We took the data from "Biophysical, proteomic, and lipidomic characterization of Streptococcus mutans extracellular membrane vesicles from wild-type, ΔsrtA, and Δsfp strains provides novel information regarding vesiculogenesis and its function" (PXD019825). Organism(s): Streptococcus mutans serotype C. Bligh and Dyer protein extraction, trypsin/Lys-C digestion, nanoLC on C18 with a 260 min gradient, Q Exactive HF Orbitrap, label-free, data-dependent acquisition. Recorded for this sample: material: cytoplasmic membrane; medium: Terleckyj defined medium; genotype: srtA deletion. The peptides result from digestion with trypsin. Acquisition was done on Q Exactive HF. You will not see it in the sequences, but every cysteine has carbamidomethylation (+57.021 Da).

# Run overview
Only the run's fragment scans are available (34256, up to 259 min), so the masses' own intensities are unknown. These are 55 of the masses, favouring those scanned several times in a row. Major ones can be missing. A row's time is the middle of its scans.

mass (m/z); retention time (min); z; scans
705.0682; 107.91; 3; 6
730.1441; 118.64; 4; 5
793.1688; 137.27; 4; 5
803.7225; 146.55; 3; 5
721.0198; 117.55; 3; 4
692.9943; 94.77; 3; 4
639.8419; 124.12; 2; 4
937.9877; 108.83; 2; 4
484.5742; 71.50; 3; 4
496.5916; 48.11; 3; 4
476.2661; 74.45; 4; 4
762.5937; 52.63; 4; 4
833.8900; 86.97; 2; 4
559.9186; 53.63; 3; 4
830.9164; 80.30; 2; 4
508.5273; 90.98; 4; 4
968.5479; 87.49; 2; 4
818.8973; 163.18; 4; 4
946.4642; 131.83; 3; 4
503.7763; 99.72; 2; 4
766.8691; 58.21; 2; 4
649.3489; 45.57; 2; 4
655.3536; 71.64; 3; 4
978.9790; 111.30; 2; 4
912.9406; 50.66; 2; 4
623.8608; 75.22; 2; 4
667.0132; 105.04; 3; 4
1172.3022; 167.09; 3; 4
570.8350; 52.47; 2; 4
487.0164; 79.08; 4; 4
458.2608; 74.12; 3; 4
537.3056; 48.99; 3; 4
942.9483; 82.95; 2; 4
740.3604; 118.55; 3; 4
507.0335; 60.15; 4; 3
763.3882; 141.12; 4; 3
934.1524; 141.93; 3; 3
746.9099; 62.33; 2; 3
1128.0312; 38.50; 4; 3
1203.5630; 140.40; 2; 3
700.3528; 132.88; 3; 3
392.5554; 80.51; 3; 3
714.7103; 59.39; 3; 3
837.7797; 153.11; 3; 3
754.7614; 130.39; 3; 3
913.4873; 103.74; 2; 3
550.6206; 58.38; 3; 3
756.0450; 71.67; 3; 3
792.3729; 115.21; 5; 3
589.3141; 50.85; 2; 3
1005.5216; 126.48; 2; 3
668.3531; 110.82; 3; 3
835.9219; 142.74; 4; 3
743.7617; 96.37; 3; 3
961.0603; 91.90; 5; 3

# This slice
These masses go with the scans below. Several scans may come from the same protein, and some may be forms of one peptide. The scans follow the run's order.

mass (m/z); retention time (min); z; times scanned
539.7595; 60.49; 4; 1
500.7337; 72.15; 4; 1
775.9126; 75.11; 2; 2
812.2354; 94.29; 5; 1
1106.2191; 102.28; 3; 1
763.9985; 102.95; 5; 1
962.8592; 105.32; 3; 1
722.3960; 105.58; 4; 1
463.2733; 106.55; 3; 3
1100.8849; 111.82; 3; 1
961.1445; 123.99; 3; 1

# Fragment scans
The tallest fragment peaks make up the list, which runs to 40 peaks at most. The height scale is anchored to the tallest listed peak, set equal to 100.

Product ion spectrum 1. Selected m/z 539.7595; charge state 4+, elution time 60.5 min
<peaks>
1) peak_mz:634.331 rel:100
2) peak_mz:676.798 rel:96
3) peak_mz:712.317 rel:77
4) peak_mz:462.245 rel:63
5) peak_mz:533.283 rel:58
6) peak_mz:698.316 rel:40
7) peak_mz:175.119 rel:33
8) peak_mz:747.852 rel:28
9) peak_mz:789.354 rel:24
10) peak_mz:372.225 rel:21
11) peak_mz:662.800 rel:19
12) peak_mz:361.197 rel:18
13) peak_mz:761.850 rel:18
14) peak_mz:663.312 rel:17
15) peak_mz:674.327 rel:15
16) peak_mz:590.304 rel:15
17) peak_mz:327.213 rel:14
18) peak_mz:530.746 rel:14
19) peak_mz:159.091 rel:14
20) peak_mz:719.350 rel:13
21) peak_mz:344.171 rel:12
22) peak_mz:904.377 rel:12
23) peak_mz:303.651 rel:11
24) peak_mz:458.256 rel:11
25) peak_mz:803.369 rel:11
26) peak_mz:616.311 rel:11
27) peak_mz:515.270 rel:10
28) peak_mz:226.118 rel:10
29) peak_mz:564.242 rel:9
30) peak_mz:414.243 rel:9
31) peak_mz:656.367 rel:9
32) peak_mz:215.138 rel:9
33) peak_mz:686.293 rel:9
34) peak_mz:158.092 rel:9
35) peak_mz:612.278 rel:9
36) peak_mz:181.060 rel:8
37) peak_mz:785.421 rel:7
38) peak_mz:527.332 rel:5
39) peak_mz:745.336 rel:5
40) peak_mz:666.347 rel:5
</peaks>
Fragment assignments: 175.12 y1, 361.20 y2, 462.25 y3, 533.28 y4, 634.33 y5, 327.21 b3, 458.26 b4, 674.33 b6, 789.35 b7, 904.38 b8, 530.75 b9^2, 612.28 b10^2, 676.80 b11^2, 712.32 b12^2, 761.85 b13^2, 158.09 y1-NH3, 344.17 y2-NH3, 515.27 y4-H2O, 803.37 b14-H2O^2, 564.24 DRYE internal, 159.09 immonium W
Top hit: RGLMTDDDRYEAVTATWR
How sure: 99%

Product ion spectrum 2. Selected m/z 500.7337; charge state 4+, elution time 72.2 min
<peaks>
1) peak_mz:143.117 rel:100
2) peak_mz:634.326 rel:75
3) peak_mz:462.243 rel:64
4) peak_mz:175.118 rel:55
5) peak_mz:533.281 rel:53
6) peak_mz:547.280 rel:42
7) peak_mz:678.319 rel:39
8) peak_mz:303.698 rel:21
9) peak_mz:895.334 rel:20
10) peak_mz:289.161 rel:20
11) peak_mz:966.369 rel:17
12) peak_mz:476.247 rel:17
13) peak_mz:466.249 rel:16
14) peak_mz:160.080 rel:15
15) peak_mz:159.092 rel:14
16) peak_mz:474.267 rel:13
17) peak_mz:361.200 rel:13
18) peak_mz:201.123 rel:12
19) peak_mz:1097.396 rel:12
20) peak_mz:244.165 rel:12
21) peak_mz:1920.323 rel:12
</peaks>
Relative to scan 1, this peptide measures about 156.10 Da lighter. The peaks in common include that scan's y1, y2, y3, y4 and y5.
Fragment assignments: 175.12 y1, 361.20 y2, 462.24 y3, 533.28 y4, 634.33 y5, 143.12 a2, 201.12 VT internal, 159.09 immonium W
Top hit: GLMTDDDRYEAVTATWR
How sure: 90%

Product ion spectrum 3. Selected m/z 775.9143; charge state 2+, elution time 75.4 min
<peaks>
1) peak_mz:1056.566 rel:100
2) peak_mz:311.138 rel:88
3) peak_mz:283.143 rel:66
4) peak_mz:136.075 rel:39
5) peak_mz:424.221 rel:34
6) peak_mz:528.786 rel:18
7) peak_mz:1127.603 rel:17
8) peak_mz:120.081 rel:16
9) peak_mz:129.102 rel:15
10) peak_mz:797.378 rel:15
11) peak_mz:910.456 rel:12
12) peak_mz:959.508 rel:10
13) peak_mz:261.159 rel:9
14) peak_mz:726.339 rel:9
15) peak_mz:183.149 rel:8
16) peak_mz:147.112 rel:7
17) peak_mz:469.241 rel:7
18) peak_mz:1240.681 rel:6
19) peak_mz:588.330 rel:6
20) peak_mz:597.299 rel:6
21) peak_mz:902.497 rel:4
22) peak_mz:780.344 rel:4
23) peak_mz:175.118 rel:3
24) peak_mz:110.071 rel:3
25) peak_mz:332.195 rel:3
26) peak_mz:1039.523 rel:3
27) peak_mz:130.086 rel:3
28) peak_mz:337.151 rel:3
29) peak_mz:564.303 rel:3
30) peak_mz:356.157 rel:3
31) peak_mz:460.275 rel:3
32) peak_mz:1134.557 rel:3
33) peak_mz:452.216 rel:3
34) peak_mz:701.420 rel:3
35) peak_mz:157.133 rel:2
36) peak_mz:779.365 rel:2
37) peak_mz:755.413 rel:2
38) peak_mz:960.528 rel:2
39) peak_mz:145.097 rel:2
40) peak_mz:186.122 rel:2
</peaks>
Fragment assignments: 147.11 y1, 460.28 y4, 588.33 y5, 701.42 y6, 902.50 y8, 959.51 y9, 1056.57 y10, 528.79 y10^2, 1127.60 y11, 564.30 y11^2, 1240.68 y12, 311.14 b2, 424.22 b3, 129.10 y1-H2O, 130.09 y1-NH3, 283.14 a2, 261.16 FL internal, 332.20 FLA internal, 356.16 PGSN internal, 469.24 PGSNI internal, 597.30 PGSNIQ internal, 120.08 immonium F, 136.08 immonium Y
Top hit: YFLAPGSNIQEAIK
How sure: 99%

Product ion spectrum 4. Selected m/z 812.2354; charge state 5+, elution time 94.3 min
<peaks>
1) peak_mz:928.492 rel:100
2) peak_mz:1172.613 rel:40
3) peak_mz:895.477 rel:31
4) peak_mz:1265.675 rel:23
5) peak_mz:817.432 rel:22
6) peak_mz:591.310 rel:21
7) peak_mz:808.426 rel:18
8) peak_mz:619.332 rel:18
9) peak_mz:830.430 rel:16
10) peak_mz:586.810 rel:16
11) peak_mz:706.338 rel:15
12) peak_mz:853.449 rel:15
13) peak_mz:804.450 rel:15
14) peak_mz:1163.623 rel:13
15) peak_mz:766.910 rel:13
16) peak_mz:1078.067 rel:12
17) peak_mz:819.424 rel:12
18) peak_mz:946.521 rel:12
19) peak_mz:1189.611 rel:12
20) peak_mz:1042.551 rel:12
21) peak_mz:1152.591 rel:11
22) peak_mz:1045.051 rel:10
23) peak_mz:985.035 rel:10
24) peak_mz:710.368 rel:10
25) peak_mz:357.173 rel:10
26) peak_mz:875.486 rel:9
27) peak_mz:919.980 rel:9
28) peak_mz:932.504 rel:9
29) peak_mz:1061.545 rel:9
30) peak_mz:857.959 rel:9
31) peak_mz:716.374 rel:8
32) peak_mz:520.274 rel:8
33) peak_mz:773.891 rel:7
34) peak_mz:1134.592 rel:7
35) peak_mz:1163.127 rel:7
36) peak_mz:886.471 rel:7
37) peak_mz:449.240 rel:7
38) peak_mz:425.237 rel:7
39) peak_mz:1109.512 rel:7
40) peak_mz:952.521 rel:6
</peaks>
Fragment assignments: 449.24 y3, 520.27 y4, 591.31 y5, 706.34 y6, 819.42 y7, 932.50 y8, 1061.55 y9, 1189.61 y10, 716.37 y12^2, 773.89 y13^2, 830.43 y14^2, 928.49 y16^2, 619.33 y16^3, 985.04 y17^2, 1042.55 y18^2, 1078.07 y19^2, 1163.13 y21^2, 853.45 b7, 710.37 b13^2, 766.91 b14^2, 817.43 b15^2, 895.48 b17^2, 1045.05 b20^2, 919.98 y16-NH3^2, 808.43 b15-H2O^2, 857.96 b16-H2O^2, 886.47 b17-H2O^2, 425.24 DIPV internal, 1163.62 y21^2 iso1
Top hit: LKDLGYYHSTLAGLTVGIADIPVIDNKQEIIDAAHHR
How sure: 99%
Probable co-eluting peptide: IYGYDKLPTTLPEAAGTVGELTK/3 at m/z 813.10, with 804.45 y8, 875.49 y9, 946.52 y10, 1152.59 b10, 1172.61 y12, 1265.68 b11

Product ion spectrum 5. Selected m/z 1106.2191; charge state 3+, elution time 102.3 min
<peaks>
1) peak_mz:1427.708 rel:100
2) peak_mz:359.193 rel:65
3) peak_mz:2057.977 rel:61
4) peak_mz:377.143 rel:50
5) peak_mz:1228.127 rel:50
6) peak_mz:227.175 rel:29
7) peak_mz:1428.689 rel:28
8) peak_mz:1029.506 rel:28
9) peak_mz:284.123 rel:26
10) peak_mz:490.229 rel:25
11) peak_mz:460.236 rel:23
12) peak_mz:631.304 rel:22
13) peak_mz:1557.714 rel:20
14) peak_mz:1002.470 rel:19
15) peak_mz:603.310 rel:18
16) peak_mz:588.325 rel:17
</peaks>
Fragment assignments: 359.19 y3, 460.24 y4, 588.33 y5, 1427.71 y13, 2057.98 y18, 1029.51 y18^2, 227.18 b2, 603.31 b5, 284.12 PAD internal, 377.14 FND internal, 490.23 LFND internal, 631.30 PYLQE internal
Top hit: ILFNDIM(ox)PADLPYLQEPNNANLTDKTPDK
How sure: 90%

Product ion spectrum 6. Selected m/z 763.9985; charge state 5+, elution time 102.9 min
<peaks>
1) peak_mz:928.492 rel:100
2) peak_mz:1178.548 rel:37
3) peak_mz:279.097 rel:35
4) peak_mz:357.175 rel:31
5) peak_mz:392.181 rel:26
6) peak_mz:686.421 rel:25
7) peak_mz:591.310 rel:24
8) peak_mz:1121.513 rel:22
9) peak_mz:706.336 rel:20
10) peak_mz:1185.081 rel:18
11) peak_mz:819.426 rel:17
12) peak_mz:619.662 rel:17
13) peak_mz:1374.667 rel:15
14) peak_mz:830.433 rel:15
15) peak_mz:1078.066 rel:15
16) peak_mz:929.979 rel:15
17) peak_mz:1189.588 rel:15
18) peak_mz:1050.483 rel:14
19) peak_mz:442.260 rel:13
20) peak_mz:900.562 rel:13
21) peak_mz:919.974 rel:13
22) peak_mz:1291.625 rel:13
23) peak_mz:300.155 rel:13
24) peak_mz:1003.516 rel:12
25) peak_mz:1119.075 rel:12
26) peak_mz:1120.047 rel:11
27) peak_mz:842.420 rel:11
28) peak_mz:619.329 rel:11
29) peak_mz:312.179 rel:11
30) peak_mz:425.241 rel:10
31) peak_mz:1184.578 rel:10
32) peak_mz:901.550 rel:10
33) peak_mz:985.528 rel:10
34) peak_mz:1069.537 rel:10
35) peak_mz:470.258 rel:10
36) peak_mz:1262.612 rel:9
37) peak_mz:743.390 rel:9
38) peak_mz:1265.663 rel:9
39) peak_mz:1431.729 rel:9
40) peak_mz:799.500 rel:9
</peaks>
Compared with scan 4, the neutral mass is about 241.18 Da lighter. Recurring here: scan 4's y5, y6, y7, y10, y14^2, y16^2, y16^3 and y19^2.
Fragment assignments: 312.18 y2, 591.31 y5, 706.34 y6, 819.43 y7, 1189.59 y10, 1431.73 y12, 830.43 y14^2, 928.49 y16^2, 619.33 y16^3, 1078.07 y19^2, 1050.48 b9, 1121.51 b10, 1178.55 b11, 1291.63 b12, 919.97 y16-NH3^2, 1069.54 y19-NH3^2, 1374.67 b13-H2O, 300.16 IAD internal, 357.18 GIAD internal, 425.24 DIPV internal, 619.66 y16^3 iso1
Top hit: DLGYYHSTLAGLTVGIADIPVIDNKQEIIDAAHHR
How sure: 90%

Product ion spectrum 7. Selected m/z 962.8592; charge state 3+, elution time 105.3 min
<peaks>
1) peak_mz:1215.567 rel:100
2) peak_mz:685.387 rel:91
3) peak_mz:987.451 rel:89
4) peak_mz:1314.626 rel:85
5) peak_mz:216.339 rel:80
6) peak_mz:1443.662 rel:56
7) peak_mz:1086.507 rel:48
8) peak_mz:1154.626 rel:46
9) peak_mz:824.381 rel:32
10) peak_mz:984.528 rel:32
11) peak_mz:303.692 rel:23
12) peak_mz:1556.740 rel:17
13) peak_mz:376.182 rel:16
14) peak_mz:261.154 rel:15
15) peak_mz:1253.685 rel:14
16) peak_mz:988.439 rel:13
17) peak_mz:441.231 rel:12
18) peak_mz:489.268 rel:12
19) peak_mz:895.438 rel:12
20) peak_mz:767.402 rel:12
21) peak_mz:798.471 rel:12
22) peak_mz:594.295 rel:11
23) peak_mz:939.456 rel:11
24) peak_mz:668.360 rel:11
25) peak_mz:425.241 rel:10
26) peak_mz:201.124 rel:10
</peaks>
Fragment assignments: 261.15 y2, 376.18 y3, 489.27 y4, 685.39 y6, 798.47 y7, 984.53 y9, 1154.63 y11, 668.36 y6-NH3, 425.24 DIPV internal
Top hit: LKDLGYYHSTLAGLTVGIADIPVIDNK
How sure: 90%

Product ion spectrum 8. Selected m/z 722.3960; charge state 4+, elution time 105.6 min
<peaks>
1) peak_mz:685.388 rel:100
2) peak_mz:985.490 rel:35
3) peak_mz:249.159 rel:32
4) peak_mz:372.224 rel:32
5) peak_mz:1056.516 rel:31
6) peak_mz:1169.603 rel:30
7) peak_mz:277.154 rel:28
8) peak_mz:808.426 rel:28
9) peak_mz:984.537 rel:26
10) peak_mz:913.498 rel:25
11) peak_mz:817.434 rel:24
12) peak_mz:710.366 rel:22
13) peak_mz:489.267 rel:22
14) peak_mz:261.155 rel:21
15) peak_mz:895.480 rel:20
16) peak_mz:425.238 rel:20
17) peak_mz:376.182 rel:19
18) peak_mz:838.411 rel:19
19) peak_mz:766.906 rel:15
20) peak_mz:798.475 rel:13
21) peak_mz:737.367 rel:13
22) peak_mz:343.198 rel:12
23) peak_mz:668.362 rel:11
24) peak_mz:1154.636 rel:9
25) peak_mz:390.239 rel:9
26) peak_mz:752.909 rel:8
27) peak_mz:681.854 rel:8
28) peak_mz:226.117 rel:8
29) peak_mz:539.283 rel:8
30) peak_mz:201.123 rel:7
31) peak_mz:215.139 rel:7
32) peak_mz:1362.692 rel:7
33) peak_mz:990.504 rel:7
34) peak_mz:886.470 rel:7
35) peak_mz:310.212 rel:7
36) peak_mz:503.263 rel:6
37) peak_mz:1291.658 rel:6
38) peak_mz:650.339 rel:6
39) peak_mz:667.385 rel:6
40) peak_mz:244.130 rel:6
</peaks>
The same neutral mass as scan 7, in a different charge state and at about the same time. The peaks in common include that scan's y2, y3, y4, y6, y7, y9 and y11.
Fragment assignments: 261.16 y2, 376.18 y3, 489.27 y4, 685.39 y6, 343.20 y6^2, 798.48 y7, 913.50 y8, 984.54 y9, 1154.64 y11, 990.50 b8, 1291.66 b11, 1362.69 b12, 681.85 b12^2, 710.37 b13^2, 766.91 b14^2, 817.43 b15^2, 895.48 b17^2, 244.13 y2-NH3, 667.39 y6-H2O, 668.36 y6-NH3, 808.43 b15-H2O^2, 886.47 b17-H2O^2, 201.12 TV internal, 215.14 TL internal, 310.21 IPV internal, 425.24 DIPV internal, 539.28 PVIDN internal
Top hit: LKDLGYYHSTLAGLTVGIADIPVIDNK
How sure: 99%
Probable co-eluting peptide: YLLAFTSFMPQK/2 at m/z 723.38, with 277.15 b2, 372.22 y3, 390.24 b3, 503.26 y4, 737.37 y6, 838.41 y7, 1056.52 y9, 1169.60 y10

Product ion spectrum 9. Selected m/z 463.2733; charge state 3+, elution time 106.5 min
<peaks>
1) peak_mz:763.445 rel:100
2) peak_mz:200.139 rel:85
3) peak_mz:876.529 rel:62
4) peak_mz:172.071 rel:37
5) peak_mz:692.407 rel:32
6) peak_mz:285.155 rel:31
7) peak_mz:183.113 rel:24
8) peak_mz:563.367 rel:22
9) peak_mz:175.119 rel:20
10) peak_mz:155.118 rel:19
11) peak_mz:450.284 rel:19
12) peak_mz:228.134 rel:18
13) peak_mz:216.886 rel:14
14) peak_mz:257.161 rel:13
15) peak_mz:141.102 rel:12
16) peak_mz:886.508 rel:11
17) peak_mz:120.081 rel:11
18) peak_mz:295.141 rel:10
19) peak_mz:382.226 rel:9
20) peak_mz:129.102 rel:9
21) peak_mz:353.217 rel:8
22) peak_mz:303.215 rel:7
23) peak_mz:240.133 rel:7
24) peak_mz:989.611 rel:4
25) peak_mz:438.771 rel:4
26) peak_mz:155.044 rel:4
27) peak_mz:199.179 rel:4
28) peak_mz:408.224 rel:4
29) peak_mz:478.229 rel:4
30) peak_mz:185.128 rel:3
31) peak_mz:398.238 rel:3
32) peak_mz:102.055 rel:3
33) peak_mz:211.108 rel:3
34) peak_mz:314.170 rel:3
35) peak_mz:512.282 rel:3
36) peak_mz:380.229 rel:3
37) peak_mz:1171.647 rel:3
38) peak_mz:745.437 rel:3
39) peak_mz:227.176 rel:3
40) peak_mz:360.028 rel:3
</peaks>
Fragment assignments: 175.12 y1, 303.22 y2, 450.28 y3, 563.37 y4, 692.41 y5, 763.45 y6, 382.23 y6^2, 876.53 y7, 438.77 y7^2, 989.61 y8, 228.13 b2, 285.16 b3, 512.28 b5, 745.44 y6-H2O, 211.11 b2-NH3, 200.14 a2, 257.16 a3, 172.07 GN internal, 185.13 IA internal, 199.18 II-CO internal, 227.18 II internal, 314.17 IAE internal, 398.24 LGNI internal, 102.06 immonium E, 120.08 immonium F
Top hit: NLGNIIAEIFKR
How sure: 99%

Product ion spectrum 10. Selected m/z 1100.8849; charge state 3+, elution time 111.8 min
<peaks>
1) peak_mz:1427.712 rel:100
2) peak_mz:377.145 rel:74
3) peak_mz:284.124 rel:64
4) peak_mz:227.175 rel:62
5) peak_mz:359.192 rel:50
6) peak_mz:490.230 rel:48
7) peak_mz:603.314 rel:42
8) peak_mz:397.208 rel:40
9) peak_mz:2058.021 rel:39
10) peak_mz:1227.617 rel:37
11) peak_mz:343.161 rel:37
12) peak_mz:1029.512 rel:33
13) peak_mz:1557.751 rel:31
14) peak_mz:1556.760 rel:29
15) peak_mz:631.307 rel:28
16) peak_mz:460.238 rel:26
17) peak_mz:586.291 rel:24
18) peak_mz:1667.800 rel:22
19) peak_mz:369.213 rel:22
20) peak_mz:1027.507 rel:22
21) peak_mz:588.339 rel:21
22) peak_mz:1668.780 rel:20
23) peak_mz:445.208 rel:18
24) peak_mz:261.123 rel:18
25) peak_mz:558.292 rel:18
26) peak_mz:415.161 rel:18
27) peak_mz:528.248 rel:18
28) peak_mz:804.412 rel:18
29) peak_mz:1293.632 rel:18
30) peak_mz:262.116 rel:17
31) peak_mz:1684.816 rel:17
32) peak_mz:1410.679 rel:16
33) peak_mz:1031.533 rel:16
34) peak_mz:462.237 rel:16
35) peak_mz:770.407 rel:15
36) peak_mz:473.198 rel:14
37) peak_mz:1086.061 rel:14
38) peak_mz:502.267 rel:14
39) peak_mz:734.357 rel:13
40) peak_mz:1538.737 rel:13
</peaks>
Against scan 5, this peptide measures about 16.00 Da lighter. Shared peaks include that scan's b2, b5, y3, y4, y5, y13 and y18^2.
Fragment assignments: 359.19 y3, 460.24 y4, 588.34 y5, 804.41 y7, 1031.53 y9, 1427.71 y13, 1556.76 y14, 1684.82 y15, 2058.02 y18, 1029.51 y18^2, 1086.06 y19^2, 1227.62 y22^2, 227.18 b2, 603.31 b5, 1410.68 y13-NH3, 1538.74 y14-H2O, 1667.80 y15-NH3, 586.29 b5-NH3, 261.12 PY internal, 284.12 PAD internal, 343.16 NDI internal, 377.15 FND internal, 397.21 PADL internal, 490.23 LFND internal, 502.27 PYLQ internal, 631.31 PYLQE internal, 1557.75 y14 iso1
Top hit: ILFNDIMPADLPYLQEPNNANLTDKTPDK
How sure: 90%

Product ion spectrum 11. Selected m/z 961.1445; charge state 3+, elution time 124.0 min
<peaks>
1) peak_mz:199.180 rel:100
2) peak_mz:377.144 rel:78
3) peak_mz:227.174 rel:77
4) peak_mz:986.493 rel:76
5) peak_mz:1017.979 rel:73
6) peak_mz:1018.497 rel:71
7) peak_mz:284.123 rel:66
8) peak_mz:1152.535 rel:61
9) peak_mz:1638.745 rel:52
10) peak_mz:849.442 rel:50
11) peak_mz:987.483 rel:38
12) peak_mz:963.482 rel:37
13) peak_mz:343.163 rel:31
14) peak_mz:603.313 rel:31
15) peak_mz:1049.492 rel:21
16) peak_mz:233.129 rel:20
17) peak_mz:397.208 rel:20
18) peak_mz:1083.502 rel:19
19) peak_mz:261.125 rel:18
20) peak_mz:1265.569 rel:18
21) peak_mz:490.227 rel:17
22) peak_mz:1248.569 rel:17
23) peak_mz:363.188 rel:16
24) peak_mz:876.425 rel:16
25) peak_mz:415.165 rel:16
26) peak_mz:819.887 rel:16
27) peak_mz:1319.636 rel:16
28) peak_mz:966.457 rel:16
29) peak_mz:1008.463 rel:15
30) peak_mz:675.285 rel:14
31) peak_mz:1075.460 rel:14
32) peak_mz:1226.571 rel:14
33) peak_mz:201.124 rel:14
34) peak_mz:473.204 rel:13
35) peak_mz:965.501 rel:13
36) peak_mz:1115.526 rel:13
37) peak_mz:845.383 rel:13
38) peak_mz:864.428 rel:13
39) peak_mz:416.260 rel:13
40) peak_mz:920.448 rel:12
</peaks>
Fragment assignments: 363.19 y3, 986.49 y9, 1265.57 y11, 1638.75 y14, 819.89 y14^2, 876.43 y15^2, 1017.98 y18^2, 1083.50 y19^2, 227.17 b2, 603.31 b5, 199.18 a2, 284.12 PAD internal, 377.14 FND internal, 397.21 PADL internal, 415.17 MPAD internal, 490.23 LFND internal
Top hit: ILFNDIMPADLPYLQEPNNANLTDK with a sodium ion in place of a proton (+21.982 Da); the site is not settled
How sure: 40%

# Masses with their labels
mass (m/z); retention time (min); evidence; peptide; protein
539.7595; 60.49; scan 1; RGLMTDDDRYEAVTATWR; rpoC
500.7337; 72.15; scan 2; GLMTDDDRYEAVTATWR; rpoC
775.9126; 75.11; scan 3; YFLAPGSNIQEAIK; rpoC
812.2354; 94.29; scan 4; LKDLGYYHSTLAGLTVGIADIPVIDNKQEIIDAAHHR; rpoC
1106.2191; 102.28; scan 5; ILFNDIM(ox)PADLPYLQEPNNANLTDKTPDK; rpoC
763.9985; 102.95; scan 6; DLGYYHSTLAGLTVGIADIPVIDNKQEIIDAAHHR; rpoC
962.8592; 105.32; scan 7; LKDLGYYHSTLAGLTVGIADIPVIDNK; rpoC
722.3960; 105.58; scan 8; LKDLGYYHSTLAGLTVGIADIPVIDNK; rpoC
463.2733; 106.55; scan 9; NLGNIIAEIFKR; rpoC
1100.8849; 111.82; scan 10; ILFNDIMPADLPYLQEPNNANLTDKTPDK; rpoC
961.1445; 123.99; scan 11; ILFNDIMPADLPYLQEPNNANLTDK + a sodium ion in place of a proton (+21.982 Da) (site open) (only a guess); rpoC, if the peptide is right

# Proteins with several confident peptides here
- Scans 1, 2, 3, 4, 5, 6, 7, 8, 9 and 10: 8 peptides of DNA-directed RNA polymerase subunit beta' (rpoC, Q8DS47). These scans cover residues 566-608, 620-631, 644-680 and 690-707 of its 1209 residues. Scan 11 may belong here too.